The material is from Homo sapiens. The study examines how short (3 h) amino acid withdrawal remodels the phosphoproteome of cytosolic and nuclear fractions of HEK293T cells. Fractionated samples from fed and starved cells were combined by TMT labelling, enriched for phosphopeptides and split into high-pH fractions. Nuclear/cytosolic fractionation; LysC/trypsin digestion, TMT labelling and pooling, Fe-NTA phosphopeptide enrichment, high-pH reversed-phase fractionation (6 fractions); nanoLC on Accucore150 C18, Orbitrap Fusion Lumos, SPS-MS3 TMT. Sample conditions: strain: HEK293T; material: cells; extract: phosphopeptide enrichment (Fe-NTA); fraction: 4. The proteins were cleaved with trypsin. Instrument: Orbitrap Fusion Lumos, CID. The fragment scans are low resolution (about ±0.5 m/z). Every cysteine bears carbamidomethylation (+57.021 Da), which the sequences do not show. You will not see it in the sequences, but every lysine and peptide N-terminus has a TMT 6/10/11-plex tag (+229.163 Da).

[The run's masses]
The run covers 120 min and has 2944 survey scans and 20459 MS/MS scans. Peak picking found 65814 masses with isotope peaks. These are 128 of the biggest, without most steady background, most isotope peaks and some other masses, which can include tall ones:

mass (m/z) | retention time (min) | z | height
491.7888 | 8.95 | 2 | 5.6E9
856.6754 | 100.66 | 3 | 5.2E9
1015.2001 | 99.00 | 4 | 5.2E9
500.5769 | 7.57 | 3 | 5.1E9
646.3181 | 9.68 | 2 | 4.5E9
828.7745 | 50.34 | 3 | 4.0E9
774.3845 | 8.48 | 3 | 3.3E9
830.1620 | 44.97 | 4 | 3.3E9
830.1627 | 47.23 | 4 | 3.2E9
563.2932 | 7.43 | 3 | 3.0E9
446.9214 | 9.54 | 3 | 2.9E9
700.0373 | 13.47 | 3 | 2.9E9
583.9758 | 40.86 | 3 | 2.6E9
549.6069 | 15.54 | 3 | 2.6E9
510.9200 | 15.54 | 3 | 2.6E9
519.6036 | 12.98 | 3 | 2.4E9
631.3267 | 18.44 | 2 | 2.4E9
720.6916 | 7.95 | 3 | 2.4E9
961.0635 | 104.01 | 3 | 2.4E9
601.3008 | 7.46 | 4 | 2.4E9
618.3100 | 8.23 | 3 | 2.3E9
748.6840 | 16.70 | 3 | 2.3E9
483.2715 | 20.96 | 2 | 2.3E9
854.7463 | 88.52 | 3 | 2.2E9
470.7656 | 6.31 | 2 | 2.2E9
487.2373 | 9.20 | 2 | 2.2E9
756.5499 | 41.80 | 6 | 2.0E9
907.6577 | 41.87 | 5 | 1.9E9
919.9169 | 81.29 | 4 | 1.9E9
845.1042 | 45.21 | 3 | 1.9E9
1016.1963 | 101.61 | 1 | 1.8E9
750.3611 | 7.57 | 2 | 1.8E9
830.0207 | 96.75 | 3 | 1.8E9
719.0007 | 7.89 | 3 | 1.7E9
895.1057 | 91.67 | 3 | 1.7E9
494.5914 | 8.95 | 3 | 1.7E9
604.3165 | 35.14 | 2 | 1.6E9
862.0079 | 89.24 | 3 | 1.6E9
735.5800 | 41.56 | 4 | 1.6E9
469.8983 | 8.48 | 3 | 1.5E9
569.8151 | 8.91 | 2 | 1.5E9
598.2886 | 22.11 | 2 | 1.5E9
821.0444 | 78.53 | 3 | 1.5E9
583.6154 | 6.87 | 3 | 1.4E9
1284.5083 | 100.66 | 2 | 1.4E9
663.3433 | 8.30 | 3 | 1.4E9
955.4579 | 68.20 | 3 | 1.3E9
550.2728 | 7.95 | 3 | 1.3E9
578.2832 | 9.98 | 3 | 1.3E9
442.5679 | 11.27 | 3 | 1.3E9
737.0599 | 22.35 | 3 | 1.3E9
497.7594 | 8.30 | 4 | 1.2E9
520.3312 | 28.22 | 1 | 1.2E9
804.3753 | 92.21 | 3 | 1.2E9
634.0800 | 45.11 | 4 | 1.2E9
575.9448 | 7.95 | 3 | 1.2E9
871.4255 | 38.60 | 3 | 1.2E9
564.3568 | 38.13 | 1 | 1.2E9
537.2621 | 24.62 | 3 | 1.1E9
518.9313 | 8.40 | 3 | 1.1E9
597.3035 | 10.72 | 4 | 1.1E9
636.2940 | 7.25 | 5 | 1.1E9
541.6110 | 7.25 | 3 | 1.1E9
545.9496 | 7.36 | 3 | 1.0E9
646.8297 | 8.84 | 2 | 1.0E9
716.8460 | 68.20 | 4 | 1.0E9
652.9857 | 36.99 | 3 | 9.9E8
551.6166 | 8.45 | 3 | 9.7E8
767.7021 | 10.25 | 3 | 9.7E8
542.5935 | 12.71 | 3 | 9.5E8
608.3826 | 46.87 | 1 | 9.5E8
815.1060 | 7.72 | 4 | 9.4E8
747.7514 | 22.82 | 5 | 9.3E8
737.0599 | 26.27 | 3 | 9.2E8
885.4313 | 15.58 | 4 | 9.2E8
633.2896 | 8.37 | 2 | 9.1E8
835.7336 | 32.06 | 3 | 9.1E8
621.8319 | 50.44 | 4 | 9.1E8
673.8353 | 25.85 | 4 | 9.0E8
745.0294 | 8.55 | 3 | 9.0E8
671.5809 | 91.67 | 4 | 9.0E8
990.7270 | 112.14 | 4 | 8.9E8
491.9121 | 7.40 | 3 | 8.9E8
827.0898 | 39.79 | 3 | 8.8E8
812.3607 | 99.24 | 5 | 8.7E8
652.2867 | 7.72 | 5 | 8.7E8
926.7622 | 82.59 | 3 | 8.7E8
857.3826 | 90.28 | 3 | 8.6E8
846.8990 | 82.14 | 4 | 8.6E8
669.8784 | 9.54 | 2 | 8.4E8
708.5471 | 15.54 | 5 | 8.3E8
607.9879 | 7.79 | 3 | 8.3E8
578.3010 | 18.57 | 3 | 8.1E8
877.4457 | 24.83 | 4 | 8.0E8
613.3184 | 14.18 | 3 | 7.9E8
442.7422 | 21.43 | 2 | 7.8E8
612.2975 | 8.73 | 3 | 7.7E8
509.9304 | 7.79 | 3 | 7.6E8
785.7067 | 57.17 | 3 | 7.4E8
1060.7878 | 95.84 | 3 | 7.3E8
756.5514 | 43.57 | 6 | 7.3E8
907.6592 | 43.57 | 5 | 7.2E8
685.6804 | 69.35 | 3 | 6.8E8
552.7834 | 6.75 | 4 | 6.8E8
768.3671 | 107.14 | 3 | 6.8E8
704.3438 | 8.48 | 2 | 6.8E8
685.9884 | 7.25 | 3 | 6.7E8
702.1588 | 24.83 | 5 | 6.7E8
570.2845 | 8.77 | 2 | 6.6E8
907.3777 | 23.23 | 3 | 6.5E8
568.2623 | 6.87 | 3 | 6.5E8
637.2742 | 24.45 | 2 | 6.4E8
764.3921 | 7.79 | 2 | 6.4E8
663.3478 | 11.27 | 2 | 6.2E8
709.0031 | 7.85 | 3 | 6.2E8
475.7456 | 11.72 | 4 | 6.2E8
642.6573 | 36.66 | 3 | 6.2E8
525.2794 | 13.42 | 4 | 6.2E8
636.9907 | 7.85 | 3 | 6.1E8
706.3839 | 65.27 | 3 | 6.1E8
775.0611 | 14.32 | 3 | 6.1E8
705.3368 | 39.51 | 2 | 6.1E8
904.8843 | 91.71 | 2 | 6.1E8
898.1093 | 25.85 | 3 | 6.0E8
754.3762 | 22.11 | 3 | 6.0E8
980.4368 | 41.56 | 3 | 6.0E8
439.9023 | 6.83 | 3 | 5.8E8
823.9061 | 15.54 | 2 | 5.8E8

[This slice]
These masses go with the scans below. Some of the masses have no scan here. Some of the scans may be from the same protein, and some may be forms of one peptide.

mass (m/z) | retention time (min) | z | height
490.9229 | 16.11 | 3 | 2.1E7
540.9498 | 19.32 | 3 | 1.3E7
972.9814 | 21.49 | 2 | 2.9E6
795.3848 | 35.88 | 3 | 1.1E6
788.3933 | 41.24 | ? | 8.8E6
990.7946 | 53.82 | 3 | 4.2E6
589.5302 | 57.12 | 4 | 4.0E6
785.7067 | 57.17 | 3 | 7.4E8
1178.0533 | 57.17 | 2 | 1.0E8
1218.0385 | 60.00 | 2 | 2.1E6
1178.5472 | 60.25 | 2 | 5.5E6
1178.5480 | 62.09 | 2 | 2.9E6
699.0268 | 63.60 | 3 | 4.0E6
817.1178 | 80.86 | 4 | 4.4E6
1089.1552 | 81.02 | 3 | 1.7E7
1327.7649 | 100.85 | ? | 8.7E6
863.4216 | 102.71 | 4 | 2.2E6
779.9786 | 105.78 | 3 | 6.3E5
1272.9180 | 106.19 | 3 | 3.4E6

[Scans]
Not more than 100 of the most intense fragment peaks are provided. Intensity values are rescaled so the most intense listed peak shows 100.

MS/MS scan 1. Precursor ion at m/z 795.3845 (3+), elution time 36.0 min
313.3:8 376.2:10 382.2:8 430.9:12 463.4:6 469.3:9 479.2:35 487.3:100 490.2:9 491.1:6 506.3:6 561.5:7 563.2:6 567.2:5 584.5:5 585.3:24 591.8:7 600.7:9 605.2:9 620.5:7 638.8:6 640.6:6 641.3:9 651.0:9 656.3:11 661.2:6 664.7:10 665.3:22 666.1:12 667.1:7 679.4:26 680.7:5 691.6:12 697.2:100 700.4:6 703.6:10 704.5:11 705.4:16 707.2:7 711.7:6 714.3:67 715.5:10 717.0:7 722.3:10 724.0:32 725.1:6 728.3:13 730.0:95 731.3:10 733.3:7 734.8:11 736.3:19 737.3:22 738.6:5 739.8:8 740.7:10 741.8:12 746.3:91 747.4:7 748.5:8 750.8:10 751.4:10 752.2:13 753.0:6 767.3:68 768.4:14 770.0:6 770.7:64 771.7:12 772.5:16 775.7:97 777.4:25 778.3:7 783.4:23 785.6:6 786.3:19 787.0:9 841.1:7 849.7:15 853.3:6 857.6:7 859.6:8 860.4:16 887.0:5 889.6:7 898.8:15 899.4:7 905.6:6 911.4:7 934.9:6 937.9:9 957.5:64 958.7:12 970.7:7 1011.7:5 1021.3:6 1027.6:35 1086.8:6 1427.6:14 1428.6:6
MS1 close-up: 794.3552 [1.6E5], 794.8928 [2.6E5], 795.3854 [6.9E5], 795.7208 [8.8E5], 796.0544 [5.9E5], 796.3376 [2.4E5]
Suggested sequence: YSTLHTQS[+79.9663]AEPPPPPEPAR [doubtful, 25%]; else YS[+79.9663]TLHTQSAEPPPPPEPAR [doubtful, 25%]; else YST[+79.9663]LHTQSAEPPPPPEPAR [doubtful, 25%]; else YSTLHT[+79.9663]QSAEPPPPPEPAR [doubtful, 5%]; else something unlisted [doubtful, 20%]
The site of the modification is ambiguous.
From: CD99 antigen-like protein 2 (CD99L2, Q8TCZ2)
Explained peaks, assuming the first: 382.2 y7^2+, 430.9 y8^2+, 479.2 y9^2+, 665.3 b10-H3PO4^2+, 705.4 b10-H2O^2+, 714.3 b10^2+, 777.4 y14^2+, 859.6 b14-H3PO4^2+, 860.4 y8, 957.5 y9, 958.7 y9 iso1, 1427.6 b10, 1428.6 b10 iso1

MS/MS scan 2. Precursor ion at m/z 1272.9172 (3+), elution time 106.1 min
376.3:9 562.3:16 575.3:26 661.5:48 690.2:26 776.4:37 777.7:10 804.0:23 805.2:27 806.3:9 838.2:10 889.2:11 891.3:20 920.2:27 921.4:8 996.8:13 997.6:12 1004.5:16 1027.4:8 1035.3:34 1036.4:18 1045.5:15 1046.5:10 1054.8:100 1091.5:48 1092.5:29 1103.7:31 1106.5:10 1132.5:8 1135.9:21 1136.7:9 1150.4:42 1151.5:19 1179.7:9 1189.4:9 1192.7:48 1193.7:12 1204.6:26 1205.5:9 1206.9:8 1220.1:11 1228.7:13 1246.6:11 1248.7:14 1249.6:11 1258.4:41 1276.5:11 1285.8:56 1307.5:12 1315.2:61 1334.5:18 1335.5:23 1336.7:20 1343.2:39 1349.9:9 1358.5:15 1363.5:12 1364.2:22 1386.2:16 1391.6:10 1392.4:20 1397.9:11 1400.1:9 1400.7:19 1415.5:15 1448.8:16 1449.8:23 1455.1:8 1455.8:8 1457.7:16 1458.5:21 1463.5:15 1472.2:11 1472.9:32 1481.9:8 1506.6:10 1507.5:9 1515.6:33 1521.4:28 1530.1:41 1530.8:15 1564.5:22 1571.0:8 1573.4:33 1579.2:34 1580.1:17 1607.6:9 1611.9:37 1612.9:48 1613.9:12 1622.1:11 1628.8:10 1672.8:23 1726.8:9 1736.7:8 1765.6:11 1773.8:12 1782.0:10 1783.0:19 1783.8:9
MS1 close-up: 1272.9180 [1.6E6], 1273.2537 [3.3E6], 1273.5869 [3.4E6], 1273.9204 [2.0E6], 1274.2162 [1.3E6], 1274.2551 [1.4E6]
Suggested sequence: TEDDDDDDVKS[+79.9663]TSEDYLMISLDDVGEK [leaning, 65%]; else TEDDDDDDVKST[+79.9663]SEDYLMISLDDVGEK [doubtful, 15%]; else TEDDDDDDVKSTS[+79.9663]EDYLMISLDDVGEK [doubtful, 15%]
The site of the modification is ambiguous.
From: Zinc finger protein 711 (ZNF711, Q9Y462)
Explained peaks, assuming the first: 562.3 y3, 575.3 b3, 661.5 y4, 690.2 b4, 776.4 y5, 804.0 b10^2+, 805.2 b5, 806.3 b5 iso1, 891.3 y6, 920.2 b6, 921.4 b6 iso1, 996.8 b14-H3PO4^2+, 1004.5 y7, 1035.3 b7, 1036.4 b7 iso1, 1054.8 b15-H3PO4^2+, 1091.5 y8, 1092.5 y8 iso1, 1103.7 b15^2+, 1135.9 b16-H3PO4^2+, 1150.4 b8, 1151.5 b8 iso1, 1192.7 b17-H3PO4^2+, 1204.6 y9, 1205.5 y9 iso1, 1258.4 b18-H3PO4^2+, 1335.5 y10, 1336.7 y10 iso1, 1363.5 b19^2+, 1391.6 y20^2+, 1448.8 y11, 1457.7 y22-H3PO4^2+, 1463.5 b21^2+, 1472.2 b22-H3PO4^2+, 1506.6 y22^2+, 1515.6 y23-H3PO4^2+, 1530.1 b23-H3PO4^2+, 1607.6 b25-H3PO4^2+, 1611.9 y12, 1622.1 y24^2+, 1726.8 y13

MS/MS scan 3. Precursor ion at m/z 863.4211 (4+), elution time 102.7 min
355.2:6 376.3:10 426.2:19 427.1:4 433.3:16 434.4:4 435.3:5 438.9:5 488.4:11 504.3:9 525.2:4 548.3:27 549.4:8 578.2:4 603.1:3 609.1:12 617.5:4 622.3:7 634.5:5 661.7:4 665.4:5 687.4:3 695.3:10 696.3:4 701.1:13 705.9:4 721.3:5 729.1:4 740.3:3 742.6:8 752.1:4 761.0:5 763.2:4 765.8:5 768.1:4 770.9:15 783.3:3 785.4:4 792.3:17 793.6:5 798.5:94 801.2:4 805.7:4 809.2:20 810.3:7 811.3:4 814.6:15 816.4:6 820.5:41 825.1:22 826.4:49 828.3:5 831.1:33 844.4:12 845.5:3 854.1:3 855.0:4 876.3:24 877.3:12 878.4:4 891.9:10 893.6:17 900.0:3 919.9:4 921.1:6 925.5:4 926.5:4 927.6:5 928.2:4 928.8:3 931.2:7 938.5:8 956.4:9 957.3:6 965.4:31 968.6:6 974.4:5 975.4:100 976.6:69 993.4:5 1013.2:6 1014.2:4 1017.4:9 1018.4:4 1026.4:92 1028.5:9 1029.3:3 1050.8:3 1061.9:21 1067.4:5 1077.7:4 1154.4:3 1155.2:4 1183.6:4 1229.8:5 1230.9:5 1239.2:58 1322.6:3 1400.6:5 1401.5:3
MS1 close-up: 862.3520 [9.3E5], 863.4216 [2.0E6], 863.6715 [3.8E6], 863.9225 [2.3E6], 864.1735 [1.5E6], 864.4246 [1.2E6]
Suggested sequence: S[+79.9663]PDPGIVPQEAPVGNSLSELSEENFDGK [confident, 99%]
From: Protein transport protein Sec16A (SEC16A, O15027)
Explained peaks: 376.3 y1, 433.3 y2, 434.4 y2 iso1, 548.3 y3, 549.4 y3 iso1, 609.1 b3, 695.3 y4, 696.3 y4 iso1, 742.6 y11^2+, 763.2 b5, 792.3 y5-NH3, 809.2 y5, 810.3 y5 iso1, 876.3 b6, 938.5 y6, 974.4 b8-H3PO4, 975.4 b7, 1017.4 y17-NH3^2+ or y17-H2O^2+, 1026.4 y17^2+, 1028.5 b18^2+, 1061.9 y18^2+, 1067.4 y7, 1154.4 y8, 1400.6 b11, 1401.5 b11 iso1

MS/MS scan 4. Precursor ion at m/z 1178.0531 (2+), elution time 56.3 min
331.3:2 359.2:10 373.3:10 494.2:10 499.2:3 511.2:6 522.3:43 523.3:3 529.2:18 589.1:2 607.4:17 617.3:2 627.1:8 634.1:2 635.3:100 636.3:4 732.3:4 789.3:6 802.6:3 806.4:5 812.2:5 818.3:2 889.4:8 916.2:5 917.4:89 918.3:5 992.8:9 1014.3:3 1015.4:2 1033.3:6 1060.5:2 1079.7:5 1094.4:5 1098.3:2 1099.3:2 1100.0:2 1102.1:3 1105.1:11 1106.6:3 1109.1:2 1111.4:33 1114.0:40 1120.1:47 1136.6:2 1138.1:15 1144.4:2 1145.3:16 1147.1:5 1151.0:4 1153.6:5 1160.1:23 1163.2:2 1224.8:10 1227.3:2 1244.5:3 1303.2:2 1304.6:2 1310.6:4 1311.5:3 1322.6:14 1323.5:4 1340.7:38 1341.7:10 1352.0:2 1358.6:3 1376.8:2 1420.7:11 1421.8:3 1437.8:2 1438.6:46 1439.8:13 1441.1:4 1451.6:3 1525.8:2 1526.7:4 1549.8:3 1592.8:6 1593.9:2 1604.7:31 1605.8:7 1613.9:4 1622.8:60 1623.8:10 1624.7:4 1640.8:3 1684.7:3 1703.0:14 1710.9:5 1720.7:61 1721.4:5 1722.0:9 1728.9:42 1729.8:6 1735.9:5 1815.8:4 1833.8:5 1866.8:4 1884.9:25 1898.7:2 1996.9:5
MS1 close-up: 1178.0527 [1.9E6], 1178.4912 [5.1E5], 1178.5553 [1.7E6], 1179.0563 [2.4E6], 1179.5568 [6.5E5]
Suggested sequence: EYIPGQPPLSQSSDSS[+79.9663]PTR [confident, 98%]
From: Bifunctional glutamate/proline--tRNA ligase (EPRS1, P07814)
Explained peaks: 331.3 a1, 359.2 b1, 373.3 y3, 494.2 a2, 522.3 b2, 523.3 b2 iso1, 529.2 y5-H3PO4, 607.4 a3, 617.3 b3-H2O, 627.1 y5, 635.3 b3, 636.3 b3 iso1, 732.3 b4, 789.3 b5, 818.3 y8-H3PO4, 889.4 a6, 916.2 y8, 917.4 b6 or y17^2+, 1033.3 y10-H3PO4, 1224.8 b9, 1244.5 y11, 1340.7 y13-H3PO4, 1438.6 y13, 1439.8 b11, 1525.8 y15-H3PO4, 1526.7 b12, 1613.9 b13, 1622.8 y16-H3PO4, 1710.9 b14-H2O, 1720.7 y16, 1728.9 b14, 1729.8 b14 iso1, 1735.9 y17-H3PO4, 1833.8 y17, 1884.9 b16-H3PO4, 1996.9 y18

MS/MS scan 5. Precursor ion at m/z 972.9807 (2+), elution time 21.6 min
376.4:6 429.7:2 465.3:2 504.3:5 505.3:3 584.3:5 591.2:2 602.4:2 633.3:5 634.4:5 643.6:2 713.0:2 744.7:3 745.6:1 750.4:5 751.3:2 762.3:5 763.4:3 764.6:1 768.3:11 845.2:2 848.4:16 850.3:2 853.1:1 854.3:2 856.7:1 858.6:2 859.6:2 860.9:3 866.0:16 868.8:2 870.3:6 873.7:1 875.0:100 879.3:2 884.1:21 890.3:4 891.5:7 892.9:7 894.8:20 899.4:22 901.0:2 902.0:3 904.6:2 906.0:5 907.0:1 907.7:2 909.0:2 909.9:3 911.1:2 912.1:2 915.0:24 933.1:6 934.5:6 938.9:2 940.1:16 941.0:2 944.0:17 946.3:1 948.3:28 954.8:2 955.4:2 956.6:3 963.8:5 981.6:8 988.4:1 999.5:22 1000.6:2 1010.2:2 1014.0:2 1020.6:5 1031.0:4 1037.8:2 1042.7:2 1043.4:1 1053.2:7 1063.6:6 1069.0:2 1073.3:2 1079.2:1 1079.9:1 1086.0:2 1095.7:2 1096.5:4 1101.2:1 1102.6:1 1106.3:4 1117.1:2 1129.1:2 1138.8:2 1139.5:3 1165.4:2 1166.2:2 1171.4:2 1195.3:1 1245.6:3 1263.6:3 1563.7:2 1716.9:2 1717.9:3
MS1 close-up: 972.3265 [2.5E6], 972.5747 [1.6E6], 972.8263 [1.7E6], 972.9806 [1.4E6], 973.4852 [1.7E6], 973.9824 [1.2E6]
Suggested sequence: ERS[+79.9663]PS[+79.9663]PPTIQSK [tentative, 45%]; else ERS[+79.9663]PSPPTIQS[+79.9663]K [doubtful, 20%]; else ERS[+79.9663]PSPPT[+79.9663]IQSK [doubtful, 15%]; else ERSPS[+79.9663]PPTIQS[+79.9663]K [doubtful, 5%]; else something unlisted [doubtful, 15%]
The site of the modification is ambiguous.
From: Genetic suppressor element 1 (GSE1, Q14687)
Explained peaks, assuming the first: 376.4 y1, 584.3 b3-H3PO4, 591.2 y3, 762.3 b4-NH3, 763.4 b4-NH3 iso1, 848.4 b5-H3PO4, 981.6 y7-H2O, 999.5 y7, 1000.6 y7 iso1, 1042.7 b7-H3PO4, 1245.6 y9-H2O, 1263.6 y9

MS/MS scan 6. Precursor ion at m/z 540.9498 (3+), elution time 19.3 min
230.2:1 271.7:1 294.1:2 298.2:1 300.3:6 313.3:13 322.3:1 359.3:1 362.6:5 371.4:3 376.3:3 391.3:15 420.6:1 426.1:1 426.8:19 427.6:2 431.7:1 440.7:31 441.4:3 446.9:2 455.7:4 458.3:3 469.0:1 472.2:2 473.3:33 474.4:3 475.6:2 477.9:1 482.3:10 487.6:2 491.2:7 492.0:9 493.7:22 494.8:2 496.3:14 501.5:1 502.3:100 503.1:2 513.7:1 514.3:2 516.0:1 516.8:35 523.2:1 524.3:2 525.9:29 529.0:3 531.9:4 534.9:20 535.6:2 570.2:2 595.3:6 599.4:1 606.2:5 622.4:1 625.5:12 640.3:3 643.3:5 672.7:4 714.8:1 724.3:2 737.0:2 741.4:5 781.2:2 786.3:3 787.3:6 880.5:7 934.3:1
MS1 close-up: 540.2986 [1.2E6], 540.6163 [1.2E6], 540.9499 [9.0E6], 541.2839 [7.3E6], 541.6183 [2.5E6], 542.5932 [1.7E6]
Suggested sequence: LDHEGVTS[+79.9663]PK [confident, 99%]
From: Trinucleotide repeat-containing gene 18 protein (TNRC18, O15417) (or a close relative)
Explained peaks: 376.3 y1, 391.3 b5^2+, 440.7 b6^2+, 458.3 b2, 473.3 y2, 474.4 y2 iso1, 482.3 b7-H2O^2+, 491.2 b7^2+, 525.9 b8-H3PO4^2+, 534.9 parent-H2O^3+, 595.3 b3, 640.3 y3, 643.3 y4-H3PO4, 741.4 y4, 880.5 b6

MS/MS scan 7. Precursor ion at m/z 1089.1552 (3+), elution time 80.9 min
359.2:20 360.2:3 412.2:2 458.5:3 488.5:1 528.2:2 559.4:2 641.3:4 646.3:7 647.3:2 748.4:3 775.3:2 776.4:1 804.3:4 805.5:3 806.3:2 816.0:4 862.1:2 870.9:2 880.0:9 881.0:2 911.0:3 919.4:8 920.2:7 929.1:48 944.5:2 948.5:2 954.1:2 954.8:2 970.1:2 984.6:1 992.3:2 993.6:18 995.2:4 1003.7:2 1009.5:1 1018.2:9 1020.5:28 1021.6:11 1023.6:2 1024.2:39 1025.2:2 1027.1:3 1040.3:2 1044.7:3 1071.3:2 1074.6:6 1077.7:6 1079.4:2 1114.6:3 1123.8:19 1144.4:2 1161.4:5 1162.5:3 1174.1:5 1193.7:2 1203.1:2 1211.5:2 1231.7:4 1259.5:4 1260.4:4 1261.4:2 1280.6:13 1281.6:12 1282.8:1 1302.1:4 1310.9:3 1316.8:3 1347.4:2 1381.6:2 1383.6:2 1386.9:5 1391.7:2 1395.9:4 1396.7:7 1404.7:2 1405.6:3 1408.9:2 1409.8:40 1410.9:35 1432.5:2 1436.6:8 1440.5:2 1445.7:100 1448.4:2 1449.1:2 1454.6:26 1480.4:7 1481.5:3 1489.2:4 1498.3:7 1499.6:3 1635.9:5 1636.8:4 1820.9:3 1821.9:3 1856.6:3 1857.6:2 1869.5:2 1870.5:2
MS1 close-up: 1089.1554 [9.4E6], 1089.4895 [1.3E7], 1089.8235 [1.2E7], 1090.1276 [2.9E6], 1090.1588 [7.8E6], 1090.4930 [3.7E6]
Suggested sequence: GIQLYDTPYEPEGQSVDSDS[+79.9663]ESTVSPR [leaning, 65%]; else GIQLYDTPYEPEGQSVDS[+79.9663]DSESTVSPR [doubtful, 30%]
The site of the modification is ambiguous.
From: SH2 domain-containing adapter protein B (SHB, Q15464)
Explained peaks, assuming the first: 359.2 y3, 360.2 y3 iso1, 528.2 b3, 559.4 y5, 641.3 b4, 646.3 y6, 647.3 y6 iso1, 804.3 b5, 816.0 y15^2+, 880.0 y17-H3PO4^2+, 911.0 b14^2+, 919.4 b6, 929.1 y17^2+, 993.6 y18^2+, 1020.5 b7, 1021.6 b7 iso1, 1074.6 y20-H3PO4^2+, 1123.8 y20^2+, 1144.4 y10, 1161.4 y11-H3PO4, 1174.1 y21^2+, 1231.7 y22^2+, 1259.5 y11, 1280.6 b9, 1281.6 b9 iso1, 1409.8 b10, 1410.9 b10 iso1, 1445.7 y13, 1635.9 b12, 1636.8 b12 iso1, 1820.9 b14, 1821.9 b14 iso1, 1856.6 y17, 1857.6 y17 iso1

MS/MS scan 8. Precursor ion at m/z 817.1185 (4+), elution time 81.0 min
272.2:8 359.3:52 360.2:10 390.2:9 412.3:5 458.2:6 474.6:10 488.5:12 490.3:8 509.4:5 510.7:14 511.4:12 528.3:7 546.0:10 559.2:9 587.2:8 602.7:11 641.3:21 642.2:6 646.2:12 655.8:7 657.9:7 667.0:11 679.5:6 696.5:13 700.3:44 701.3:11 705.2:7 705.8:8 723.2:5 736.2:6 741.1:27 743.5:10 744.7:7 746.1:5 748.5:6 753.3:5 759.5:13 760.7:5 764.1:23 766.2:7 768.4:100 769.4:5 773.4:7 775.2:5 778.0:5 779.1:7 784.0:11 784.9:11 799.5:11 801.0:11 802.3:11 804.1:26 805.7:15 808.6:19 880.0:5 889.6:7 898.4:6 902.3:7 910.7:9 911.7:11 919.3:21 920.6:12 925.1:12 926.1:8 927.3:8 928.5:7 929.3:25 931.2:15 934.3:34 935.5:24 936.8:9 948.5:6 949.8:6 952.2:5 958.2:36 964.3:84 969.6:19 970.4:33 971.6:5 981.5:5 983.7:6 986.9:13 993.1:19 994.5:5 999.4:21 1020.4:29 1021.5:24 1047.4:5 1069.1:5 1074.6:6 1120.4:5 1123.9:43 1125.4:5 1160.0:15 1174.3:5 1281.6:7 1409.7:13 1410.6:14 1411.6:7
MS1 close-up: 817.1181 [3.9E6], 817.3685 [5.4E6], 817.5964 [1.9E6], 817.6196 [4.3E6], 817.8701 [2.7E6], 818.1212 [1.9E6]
Suggested sequence: GIQLYDTPYEPEGQSVDSDS[+79.9663]ESTVSPR [tentative, 40%]; else GIQLYDTPYEPEGQS[+79.9663]VDSDSESTVSPR [doubtful, 35%]; else GIQLYDTPYEPEGQSVDS[+79.9663]DSESTVSPR [doubtful, 15%]
The site of the modification is ambiguous.
From: SH2 domain-containing adapter protein B (SHB, Q15464)
Explained peaks, assuming the first: 272.2 y2, 359.3 y3, 360.2 y3 iso1, 458.2 y4, 528.3 b3, 559.2 y5, 641.3 b4, 642.2 b4 iso1, 646.2 y6, 723.2 y13^2+, 775.2 y7, 910.7 b14^2+, 919.3 b6, 929.3 y17^2+, 993.1 y18^2+, 1020.4 b7, 1021.5 b7 iso1, 1123.9 y20^2+, 1409.7 b10, 1410.6 b10 iso1

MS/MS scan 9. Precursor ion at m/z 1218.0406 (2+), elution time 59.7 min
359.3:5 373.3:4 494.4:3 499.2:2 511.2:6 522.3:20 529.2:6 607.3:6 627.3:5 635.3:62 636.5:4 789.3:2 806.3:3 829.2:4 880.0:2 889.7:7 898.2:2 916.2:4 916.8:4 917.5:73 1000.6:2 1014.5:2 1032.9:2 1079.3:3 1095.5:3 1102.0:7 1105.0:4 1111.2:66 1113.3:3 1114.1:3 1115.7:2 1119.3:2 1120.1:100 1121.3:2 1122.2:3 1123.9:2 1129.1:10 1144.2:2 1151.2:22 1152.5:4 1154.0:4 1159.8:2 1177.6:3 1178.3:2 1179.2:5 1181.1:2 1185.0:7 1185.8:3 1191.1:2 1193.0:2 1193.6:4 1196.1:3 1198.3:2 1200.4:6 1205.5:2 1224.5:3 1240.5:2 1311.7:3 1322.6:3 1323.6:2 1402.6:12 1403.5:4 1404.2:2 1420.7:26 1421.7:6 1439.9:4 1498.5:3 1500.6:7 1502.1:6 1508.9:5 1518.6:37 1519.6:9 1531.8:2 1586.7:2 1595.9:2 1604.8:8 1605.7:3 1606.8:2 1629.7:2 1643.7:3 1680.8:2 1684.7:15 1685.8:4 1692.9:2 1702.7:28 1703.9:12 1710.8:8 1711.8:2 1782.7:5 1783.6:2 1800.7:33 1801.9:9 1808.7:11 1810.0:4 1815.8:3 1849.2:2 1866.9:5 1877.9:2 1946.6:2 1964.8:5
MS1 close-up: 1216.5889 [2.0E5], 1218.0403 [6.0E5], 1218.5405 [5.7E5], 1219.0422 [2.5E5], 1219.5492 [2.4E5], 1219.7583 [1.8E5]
Against scan 4, the neutral mass is about 79.97 Da heavier. Shared peaks include that scan's b1, b2, b3, b5, b11, y3 and y5. Shifted by that mass: that scan's b12 to 1606.8, b14 to 1808.7, y13 to 1518.6, y16 to 1800.7.
Suggested sequence: EYIPGQPPLSQS[+79.9663]SDSS[+79.9663]PTR [leaning, 65%]; else EYIPGQPPLSQS[+79.9663]SDS[+79.9663]SPTR [doubtful, 25%]; else EYIPGQPPLS[+79.9663]QSSDSS[+79.9663]PTR [doubtful, 5%]
The site of the modification is ambiguous.
From: Bifunctional glutamate/proline--tRNA ligase (EPRS1, P07814)
Explained peaks, assuming the first: 359.3 b1, 373.3 y3, 494.4 a2, 522.3 b2, 529.2 y5-H3PO4, 607.3 a3, 627.3 y5, 635.3 b3, 789.3 b5, 829.2 y7, 898.2 y8-H3PO4, 917.5 b6, 1014.5 b7, 1311.7 b10, 1420.7 y13-H3PO4, 1439.9 b11, 1500.6 y13-H2O, 1508.9 b12-H3PO4, 1518.6 y13, 1519.6 y13 iso1, 1595.9 b13-H3PO4, 1606.8 b12, 1702.7 y16-H3PO4, 1703.9 y16-H3PO4 iso1, 1710.8 b14-H3PO4, 1711.8 b14-H3PO4 iso1, 1782.7 y16-H2O, 1800.7 y16, 1808.7 b14, 1815.8 y17-H3PO4, 1877.9 b15-H2O, 1964.8 b16-H3PO4

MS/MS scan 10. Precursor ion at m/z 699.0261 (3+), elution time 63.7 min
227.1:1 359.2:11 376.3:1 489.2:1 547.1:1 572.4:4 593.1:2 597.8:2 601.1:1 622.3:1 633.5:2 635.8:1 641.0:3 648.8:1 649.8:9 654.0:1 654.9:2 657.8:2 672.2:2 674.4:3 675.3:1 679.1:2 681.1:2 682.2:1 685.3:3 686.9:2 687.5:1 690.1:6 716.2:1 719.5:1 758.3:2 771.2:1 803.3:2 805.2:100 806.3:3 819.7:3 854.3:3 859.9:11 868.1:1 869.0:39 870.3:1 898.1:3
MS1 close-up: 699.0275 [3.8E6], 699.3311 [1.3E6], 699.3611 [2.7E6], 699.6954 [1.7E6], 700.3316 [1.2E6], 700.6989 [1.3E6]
Suggested sequence: ILSEVT[+79.9663]PDQSKPEN [fairly confident, 90%]; else ILS[+79.9663]EVTPDQSKPEN [doubtful, 5%]
The site of the modification is ambiguous.
From: Protein Mis18-beta (OIP5, O43482)
Explained peaks, assuming the first: 359.2 y3, 572.4 y8^2+, 597.8 b9-H3PO4^2+, 803.3 y5, 854.3 b6-H3PO4, 859.9 b11-H2O^2+, 869.0 b11^2+

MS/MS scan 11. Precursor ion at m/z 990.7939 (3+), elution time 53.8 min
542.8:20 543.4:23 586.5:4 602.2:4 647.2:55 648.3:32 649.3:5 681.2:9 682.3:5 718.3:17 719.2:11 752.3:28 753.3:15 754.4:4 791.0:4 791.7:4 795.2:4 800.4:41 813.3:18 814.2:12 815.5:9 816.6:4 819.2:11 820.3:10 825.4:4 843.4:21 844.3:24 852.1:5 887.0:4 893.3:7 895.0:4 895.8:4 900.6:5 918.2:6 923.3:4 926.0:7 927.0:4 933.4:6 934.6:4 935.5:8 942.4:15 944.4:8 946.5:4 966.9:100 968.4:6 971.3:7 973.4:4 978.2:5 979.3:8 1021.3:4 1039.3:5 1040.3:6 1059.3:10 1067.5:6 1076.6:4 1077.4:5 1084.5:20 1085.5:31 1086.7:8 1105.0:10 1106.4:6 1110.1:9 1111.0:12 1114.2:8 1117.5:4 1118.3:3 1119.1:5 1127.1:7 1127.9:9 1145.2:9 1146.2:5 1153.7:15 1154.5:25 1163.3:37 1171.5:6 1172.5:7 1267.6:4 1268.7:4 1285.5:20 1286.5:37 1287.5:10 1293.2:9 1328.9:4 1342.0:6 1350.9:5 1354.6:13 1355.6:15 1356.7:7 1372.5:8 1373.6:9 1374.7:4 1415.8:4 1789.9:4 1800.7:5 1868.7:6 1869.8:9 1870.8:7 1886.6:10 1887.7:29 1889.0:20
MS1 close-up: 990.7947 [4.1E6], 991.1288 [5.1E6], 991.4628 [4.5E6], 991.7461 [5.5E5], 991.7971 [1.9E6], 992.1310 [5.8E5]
Suggested sequence: PGPAEAPS[+79.9663]PTASPSGDASPPATAPYDPR [fairly confident, 85%]; else something unlisted [doubtful, 15%]
From: Zinc finger CCCH domain-containing protein 4 (ZC3H4, Q9UPT8)
Explained peaks: 542.8 y10^2+, 647.2 y5, 681.2 b5, 682.3 b5 iso1, 718.3 y6, 752.3 b6, 753.3 b6 iso1, 800.4 y16^2+, 819.2 y7, 843.4 y17^2+, 895.0 b18-H3PO4^2+, 944.4 b18^2+, 1076.6 b21^2+, 1084.5 y10, 1085.5 a9, 1110.1 y22^2+, 1127.1 b22^2+, 1153.7 b23-H2O^2+, 1154.5 y11-NH3, 1171.5 y11, 1267.6 b11-H2O, 1354.6 b12-H2O, 1355.6 b12-NH3, 1356.7 b12-NH3 iso1, 1372.5 b12, 1373.6 b12 iso1, 1886.6 b18

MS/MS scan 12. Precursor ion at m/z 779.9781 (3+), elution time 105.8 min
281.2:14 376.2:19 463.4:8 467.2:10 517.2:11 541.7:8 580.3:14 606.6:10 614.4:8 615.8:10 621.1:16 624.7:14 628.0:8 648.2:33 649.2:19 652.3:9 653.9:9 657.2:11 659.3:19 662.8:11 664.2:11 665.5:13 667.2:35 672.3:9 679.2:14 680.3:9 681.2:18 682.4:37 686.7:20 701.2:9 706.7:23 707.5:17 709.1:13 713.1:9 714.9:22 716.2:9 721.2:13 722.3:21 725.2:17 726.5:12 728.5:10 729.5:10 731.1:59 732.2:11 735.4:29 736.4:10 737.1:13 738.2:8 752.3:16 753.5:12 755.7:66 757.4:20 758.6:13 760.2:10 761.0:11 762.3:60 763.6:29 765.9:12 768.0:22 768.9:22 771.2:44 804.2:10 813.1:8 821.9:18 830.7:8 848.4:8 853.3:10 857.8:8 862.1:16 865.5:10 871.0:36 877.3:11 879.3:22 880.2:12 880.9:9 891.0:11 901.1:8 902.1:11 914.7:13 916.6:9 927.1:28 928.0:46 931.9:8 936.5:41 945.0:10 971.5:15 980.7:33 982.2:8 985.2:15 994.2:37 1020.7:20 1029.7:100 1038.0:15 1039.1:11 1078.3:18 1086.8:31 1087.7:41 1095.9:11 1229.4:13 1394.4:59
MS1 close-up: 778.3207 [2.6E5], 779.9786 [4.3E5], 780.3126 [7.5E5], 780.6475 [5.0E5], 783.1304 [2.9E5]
Suggested sequence: MGVMSS[+79.9663]PTENS[+79.9663]FTLDADF [leaning, 65%]; else MGVMSS[+79.9663]PT[+79.9663]ENSFTLDADF [doubtful, 15%]; else something unlisted [doubtful, 20%]
The site of the modification is ambiguous.
From: Ribonucleoside-diphosphate reductase subunit M2 (RRM2, P31350), if the peptide is right
Explained peaks, assuming the first: 281.2 y2, 467.2 y4, 517.2 b3, 580.3 y5, 648.2 b4, 672.3 b10^2+, 681.2 y6, 735.4 b5, 736.4 b5 iso1, 755.7 b11^2+, 871.0 b13-H2O^2+, 936.5 b14^2+, 945.0 b15-H3PO4^2+, 980.7 b16-H3PO4^2+, 994.2 b15^2+, 1029.7 b16^2+, 1038.0 b17-H3PO4^2+, 1086.8 b17^2+

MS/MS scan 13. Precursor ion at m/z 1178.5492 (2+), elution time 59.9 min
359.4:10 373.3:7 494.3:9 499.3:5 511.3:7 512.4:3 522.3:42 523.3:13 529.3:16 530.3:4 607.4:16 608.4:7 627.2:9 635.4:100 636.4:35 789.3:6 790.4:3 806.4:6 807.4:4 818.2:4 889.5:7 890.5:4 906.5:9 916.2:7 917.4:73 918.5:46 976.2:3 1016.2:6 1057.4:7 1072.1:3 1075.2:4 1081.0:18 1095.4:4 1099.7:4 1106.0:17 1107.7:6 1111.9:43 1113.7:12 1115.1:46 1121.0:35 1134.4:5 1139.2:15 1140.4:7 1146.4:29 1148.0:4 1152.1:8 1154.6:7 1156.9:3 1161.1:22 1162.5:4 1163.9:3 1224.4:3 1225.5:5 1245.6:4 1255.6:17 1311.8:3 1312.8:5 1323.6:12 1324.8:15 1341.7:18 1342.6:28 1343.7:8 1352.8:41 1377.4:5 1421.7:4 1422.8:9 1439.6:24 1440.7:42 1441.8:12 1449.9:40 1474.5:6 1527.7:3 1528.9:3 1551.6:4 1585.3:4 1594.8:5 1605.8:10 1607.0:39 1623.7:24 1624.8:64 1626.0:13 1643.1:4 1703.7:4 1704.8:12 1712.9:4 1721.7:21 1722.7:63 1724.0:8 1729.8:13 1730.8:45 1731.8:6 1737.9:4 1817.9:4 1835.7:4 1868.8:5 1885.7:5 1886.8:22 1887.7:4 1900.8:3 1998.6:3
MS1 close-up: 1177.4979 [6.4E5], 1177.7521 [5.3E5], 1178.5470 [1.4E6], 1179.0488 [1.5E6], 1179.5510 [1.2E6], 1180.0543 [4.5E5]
Compared with scan 4, the neutral mass is about 0.99 Da heavier. Shared peaks include scan 4's b1, b2, b3, b5, y5 and y8.
Suggested sequence: EYIPGQPPLSQ[+0.9840]SSDSSPT[+79.9663]R [leaning, 65%]; else EYIPGQ[+0.9840]PPLSQSSDSSPT[+79.9663]R [doubtful, 15%]; else something unlisted [doubtful, 20%]
From: Bifunctional glutamate/proline--tRNA ligase (EPRS1, P07814), if the peptide is right
Explained peaks, assuming the first: 359.4 b1, 494.3 a2, 522.3 b2, 523.3 b2 iso1, 529.3 y5-H3PO4, 530.3 y5-H3PO4 iso1, 607.4 a3, 627.2 y5, 635.4 b3, 636.4 b3 iso1, 789.3 b5, 790.4 b5 iso1, 889.5 a6, 916.2 y8, 917.4 b6, 918.5 b6 iso1, 1245.6 y11, 1311.8 b10, 1341.7 y13-H3PO4, 1342.6 y12, 1343.7 y12 iso1, 1421.7 y13-H2O, 1422.8 b11-H2O, 1439.6 y13, 1440.7 b11, 1441.8 b11 iso1, 1527.7 b12, 1528.9 b12 iso1, 1623.7 y16-H3PO4, 1624.8 y15, 1703.7 y16-H2O, 1704.8 y16-NH3, 1712.9 b14-NH3, 1721.7 y16, 1729.8 b14, 1817.9 y17-NH3, 1886.8 b16-NH3, 1887.7 b16-NH3 iso1

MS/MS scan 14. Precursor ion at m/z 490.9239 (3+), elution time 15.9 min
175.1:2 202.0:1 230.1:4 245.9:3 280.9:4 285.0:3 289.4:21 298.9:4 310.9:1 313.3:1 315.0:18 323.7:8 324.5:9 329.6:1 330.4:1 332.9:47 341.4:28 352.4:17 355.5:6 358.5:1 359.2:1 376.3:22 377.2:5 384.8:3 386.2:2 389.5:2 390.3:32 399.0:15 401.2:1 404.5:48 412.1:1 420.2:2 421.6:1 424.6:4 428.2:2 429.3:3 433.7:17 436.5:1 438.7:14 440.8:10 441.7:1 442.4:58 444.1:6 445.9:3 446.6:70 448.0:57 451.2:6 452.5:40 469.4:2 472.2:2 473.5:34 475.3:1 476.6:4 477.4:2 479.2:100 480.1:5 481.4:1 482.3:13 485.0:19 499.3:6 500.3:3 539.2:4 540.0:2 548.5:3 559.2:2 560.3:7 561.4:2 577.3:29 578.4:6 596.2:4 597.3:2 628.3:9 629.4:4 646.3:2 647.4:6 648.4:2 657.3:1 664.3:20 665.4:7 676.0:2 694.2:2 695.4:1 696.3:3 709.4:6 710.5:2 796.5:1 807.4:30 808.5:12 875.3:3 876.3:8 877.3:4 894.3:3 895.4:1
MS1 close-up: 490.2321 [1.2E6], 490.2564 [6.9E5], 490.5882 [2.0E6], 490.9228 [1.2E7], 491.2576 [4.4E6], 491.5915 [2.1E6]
Suggested sequence: EAS[+79.9663]PLSSNK [confident, 99%]
From: Zinc finger protein 711 (ZNF711, Q9Y462)
Explained peaks: 289.4 y3^2+, 323.7 y4-H2O^2+, 332.9 y4^2+, 376.3 y1, 377.2 y1 iso1, 399.0 b6-H3PO4^2+, 404.5 b5^2+, 438.7 b6-H2O^2+, 442.4 b7-H3PO4^2+, 448.0 b6^2+, 482.3 b7-H2O^2+, 485.0 parent-H2O^3+, 577.3 y3, 578.4 y3 iso1, 596.2 b4-H3PO4, 664.3 y4, 665.4 y4 iso1, 694.2 b4, 709.4 b5-H3PO4, 710.5 b5-H3PO4 iso1, 807.4 b5, 808.5 b5 iso1, 894.3 b6, 895.4 b6 iso1

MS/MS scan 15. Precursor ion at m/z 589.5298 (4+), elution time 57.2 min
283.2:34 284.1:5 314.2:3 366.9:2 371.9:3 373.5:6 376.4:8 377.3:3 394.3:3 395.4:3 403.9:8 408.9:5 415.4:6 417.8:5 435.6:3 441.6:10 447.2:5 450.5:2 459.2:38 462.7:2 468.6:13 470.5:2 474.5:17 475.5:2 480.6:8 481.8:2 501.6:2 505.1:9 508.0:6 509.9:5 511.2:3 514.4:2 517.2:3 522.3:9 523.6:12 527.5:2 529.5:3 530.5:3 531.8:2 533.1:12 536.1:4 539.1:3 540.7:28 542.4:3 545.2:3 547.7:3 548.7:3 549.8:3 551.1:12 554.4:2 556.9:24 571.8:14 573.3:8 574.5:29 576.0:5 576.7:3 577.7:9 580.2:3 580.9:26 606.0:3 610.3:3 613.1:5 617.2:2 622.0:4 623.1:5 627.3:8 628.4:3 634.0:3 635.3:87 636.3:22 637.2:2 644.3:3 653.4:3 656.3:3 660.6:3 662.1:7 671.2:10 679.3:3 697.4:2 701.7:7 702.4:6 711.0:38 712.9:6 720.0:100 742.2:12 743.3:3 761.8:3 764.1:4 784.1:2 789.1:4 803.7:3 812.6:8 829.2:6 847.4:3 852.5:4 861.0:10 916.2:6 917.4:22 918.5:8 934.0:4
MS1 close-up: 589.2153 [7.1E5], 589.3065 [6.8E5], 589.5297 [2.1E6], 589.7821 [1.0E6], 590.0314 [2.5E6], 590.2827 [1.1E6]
The same neutral mass as scan 4, at another charge. The peaks in common include that scan's b2, b3, y5 and y8.
Suggested sequence: EYIPGQPPLSQSSDSS[+79.9663]PTR [fairly confident, 85%]; else EYIPGQPPLSQSSDS[+79.9663]SPTR [doubtful, 10%]
The site of the modification is ambiguous.
From: Bifunctional glutamate/proline--tRNA ligase (EPRS1, P07814)
Explained peaks, assuming the first: 522.3 b2, 627.3 y5, 628.4 y5 iso1, 635.3 b3, 636.3 b3 iso1, 644.3 y6-H3PO4, 671.2 y12^2+, 720.0 y13^2+, 742.2 y6, 743.3 y6 iso1, 829.2 y7, 861.0 y16^2+, 916.2 y8, 917.4 y17^2+ or b6

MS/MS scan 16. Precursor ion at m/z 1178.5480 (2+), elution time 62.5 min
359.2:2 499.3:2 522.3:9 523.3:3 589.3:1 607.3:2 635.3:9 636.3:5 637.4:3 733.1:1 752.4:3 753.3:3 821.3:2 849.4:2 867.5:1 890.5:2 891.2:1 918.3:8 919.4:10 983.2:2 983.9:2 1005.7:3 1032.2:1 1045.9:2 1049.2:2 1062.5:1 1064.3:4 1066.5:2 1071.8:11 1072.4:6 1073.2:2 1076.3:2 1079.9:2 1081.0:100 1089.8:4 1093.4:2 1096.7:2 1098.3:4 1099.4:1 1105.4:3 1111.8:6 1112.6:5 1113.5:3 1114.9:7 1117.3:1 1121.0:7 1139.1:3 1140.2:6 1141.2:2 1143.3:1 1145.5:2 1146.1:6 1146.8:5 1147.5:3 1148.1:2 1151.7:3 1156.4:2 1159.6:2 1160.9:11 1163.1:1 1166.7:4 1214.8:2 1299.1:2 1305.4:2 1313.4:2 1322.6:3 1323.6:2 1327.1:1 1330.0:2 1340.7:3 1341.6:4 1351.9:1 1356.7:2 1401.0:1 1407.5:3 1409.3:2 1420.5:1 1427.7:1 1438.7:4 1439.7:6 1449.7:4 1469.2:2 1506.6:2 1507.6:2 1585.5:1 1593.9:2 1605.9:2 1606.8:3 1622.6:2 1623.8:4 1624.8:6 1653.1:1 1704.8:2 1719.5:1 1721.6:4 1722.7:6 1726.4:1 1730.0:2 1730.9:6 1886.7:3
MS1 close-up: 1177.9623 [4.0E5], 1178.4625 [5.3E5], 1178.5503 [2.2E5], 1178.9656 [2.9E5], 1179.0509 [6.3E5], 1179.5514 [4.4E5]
Compared with scan 4, this peptide measures about 0.99 Da heavier. The peaks in common include scan 4's b2, b3 and y13.
Suggested sequence: EYIPGQ[+0.9840]PPLSQS[+79.9663]SDSSPTR [tentative, 55%]; else something unlisted [tentative, 45%]
From: Bifunctional glutamate/proline--tRNA ligase (EPRS1, P07814), if the peptide is right
Explained peaks: 522.3 b2, 523.3 b2 iso1, 635.3 b3, 1146.8 y11-H3PO4, 1340.7 y13-H3PO4, 1341.6 y12, 1438.7 y13, 1606.8 y15-H2O, 1623.8 y16-H3PO4, 1624.8 y15, 1721.6 y16

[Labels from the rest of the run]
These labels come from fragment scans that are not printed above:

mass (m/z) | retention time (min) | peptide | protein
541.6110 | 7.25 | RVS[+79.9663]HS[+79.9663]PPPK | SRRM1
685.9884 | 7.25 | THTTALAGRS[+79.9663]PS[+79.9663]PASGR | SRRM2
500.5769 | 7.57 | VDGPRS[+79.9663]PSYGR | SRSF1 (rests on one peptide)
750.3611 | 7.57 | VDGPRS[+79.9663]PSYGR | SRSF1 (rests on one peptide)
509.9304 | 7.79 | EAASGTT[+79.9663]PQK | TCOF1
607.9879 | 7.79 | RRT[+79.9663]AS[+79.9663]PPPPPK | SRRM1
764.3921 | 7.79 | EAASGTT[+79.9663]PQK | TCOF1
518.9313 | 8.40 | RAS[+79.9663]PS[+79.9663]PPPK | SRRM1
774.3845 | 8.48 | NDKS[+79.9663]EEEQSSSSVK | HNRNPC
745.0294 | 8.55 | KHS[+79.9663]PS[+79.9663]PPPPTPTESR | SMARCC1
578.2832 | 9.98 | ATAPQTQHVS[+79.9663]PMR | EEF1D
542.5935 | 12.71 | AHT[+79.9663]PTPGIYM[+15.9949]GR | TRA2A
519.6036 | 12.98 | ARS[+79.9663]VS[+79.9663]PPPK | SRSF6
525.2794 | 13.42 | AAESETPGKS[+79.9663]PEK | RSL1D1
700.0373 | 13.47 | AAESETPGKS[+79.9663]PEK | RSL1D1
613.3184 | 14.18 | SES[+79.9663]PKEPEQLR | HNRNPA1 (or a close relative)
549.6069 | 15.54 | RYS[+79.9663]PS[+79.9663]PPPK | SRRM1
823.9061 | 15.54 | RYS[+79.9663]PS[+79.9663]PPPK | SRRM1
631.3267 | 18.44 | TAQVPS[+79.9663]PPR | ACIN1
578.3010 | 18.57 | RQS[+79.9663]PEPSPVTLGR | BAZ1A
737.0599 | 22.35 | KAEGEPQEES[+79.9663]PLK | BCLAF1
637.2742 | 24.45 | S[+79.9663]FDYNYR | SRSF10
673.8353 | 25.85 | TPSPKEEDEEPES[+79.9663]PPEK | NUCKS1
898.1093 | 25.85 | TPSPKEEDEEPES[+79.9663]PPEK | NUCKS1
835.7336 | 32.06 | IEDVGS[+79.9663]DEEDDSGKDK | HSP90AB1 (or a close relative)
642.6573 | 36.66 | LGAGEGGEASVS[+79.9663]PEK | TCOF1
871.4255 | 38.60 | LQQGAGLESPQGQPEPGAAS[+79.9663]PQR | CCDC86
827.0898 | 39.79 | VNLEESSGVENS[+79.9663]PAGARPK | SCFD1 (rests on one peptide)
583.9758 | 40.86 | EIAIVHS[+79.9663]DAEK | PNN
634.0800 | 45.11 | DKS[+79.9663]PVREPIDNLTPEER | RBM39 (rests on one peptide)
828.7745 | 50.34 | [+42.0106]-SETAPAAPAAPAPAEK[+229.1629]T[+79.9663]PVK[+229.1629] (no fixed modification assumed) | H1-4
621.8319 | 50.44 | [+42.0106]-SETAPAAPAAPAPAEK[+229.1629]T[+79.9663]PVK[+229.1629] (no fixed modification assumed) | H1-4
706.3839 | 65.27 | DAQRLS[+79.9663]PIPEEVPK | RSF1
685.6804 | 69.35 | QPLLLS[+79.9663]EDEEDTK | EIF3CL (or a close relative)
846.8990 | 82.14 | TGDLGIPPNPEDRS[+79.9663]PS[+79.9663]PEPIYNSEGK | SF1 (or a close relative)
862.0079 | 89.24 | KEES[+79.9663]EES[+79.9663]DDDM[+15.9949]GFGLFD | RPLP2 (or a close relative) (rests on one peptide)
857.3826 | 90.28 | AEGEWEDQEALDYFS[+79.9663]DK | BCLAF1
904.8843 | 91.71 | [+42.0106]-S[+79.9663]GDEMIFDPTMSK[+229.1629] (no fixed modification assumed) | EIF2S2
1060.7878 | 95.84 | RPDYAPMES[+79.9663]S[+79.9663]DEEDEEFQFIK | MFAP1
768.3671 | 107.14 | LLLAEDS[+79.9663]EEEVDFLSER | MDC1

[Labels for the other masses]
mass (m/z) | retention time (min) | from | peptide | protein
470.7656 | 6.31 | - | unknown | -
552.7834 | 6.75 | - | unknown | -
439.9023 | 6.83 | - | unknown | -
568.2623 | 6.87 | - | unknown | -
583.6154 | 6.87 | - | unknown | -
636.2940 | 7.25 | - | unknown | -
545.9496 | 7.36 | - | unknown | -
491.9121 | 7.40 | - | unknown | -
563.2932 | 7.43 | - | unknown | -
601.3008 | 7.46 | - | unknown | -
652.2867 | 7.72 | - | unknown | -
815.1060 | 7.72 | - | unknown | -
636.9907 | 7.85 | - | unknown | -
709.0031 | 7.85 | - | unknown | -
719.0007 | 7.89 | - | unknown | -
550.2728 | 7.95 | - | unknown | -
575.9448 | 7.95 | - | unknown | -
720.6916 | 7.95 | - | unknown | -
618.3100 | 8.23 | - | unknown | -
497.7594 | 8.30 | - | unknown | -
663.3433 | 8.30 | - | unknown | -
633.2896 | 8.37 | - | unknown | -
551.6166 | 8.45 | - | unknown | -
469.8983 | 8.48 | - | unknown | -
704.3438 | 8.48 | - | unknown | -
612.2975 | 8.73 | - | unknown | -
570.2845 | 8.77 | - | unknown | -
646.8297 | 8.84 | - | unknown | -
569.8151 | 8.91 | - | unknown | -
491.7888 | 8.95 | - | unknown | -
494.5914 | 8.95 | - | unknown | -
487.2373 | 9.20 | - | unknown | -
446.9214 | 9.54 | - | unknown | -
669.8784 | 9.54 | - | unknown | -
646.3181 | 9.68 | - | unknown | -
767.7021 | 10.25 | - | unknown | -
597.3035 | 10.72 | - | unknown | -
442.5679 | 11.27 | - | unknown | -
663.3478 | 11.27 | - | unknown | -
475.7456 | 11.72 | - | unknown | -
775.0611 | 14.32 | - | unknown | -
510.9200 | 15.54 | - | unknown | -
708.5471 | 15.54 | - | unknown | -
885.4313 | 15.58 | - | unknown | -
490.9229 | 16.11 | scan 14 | EAS[+79.9663]PLSSNK | ZNF711
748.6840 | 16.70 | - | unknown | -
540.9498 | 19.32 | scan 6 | LDHEGVTS[+79.9663]PK | TNRC18 (or a close relative)
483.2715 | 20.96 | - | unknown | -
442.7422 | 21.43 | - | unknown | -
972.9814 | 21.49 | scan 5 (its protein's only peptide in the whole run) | ERS[+79.9663]PS[+79.9663]PPTIQSK (site uncertain) | GSE1 (rests on one peptide)
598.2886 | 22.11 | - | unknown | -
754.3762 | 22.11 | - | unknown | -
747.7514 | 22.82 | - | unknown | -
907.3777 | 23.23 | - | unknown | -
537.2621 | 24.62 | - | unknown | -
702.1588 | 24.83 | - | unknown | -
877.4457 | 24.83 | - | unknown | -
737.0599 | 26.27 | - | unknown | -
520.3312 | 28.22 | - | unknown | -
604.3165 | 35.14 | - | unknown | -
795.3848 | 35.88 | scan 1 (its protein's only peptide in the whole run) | YSTLHTQS[+79.9663]AEPPPPPEPAR (site uncertain) | CD99L2 (rests on one peptide)
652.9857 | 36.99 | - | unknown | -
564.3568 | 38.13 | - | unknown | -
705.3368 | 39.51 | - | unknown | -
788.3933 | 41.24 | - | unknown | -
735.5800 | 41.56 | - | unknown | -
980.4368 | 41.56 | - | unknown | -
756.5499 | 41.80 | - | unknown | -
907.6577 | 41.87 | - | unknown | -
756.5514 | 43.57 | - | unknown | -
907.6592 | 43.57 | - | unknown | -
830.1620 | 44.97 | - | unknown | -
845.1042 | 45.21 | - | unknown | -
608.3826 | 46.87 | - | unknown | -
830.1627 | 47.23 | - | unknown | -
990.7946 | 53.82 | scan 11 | PGPAEAPS[+79.9663]PTASPSGDASPPATAPYDPR | ZC3H4
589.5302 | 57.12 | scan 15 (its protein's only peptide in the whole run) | EYIPGQPPLSQSSDSS[+79.9663]PTR (site uncertain) | EPRS1 (rests on one peptide)
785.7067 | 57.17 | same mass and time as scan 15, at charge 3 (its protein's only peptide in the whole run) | EYIPGQPPLSQSSDSS[+79.9663]PTR (site uncertain) | EPRS1 (rests on one peptide)
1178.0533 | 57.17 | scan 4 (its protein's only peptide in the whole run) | EYIPGQPPLSQSSDSS[+79.9663]PTR | EPRS1 (rests on one peptide)
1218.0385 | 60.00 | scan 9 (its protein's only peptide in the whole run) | EYIPGQPPLSQS[+79.9663]SDSS[+79.9663]PTR (site uncertain) | EPRS1 (rests on one peptide)
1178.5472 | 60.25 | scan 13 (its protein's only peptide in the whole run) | EYIPGQPPLSQ[+0.9840]SSDSSPT[+79.9663]R (uncertain) | EPRS1, if the peptide is right (rests on one peptide)
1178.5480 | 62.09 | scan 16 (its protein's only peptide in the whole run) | EYIPGQ[+0.9840]PPLSQS[+79.9663]SDSSPTR (uncertain) | EPRS1, if the peptide is right (rests on one peptide)
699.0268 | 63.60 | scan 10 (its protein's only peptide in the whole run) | ILSEVT[+79.9663]PDQSKPEN (site uncertain) | OIP5 (rests on one peptide)
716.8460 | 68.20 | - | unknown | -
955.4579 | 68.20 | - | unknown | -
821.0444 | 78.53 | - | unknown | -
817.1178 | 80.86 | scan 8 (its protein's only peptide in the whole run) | GIQLYDTPYEPEGQSVDSDS[+79.9663]ESTVSPR (site uncertain) | SHB (rests on one peptide)
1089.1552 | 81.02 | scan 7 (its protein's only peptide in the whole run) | GIQLYDTPYEPEGQSVDSDS[+79.9663]ESTVSPR (site uncertain) | SHB (rests on one peptide)
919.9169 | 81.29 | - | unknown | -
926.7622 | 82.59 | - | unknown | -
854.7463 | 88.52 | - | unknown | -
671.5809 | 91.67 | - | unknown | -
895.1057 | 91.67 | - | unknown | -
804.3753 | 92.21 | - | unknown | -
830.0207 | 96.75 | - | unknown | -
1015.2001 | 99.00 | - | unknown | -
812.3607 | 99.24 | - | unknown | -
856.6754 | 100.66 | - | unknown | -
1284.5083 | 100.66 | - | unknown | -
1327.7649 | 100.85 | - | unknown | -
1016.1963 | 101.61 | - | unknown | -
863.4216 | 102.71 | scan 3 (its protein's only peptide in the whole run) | S[+79.9663]PDPGIVPQEAPVGNSLSELSEENFDGK | SEC16A (rests on one peptide)
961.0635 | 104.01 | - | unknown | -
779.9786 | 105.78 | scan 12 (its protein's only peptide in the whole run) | MGVMSS[+79.9663]PTENS[+79.9663]FTLDADF (uncertain) | RRM2, if the peptide is right (rests on one peptide)
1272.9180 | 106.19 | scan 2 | TEDDDDDDVKS[+79.9663]TSEDYLMISLDDVGEK (site uncertain) | ZNF711
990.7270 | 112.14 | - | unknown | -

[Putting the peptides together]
- Scans 2 and 14: 2 peptides of Zinc finger protein 711 (ZNF711, Q9Y462). These scans cover residues 188-214 and 457-465 of its 761 residues.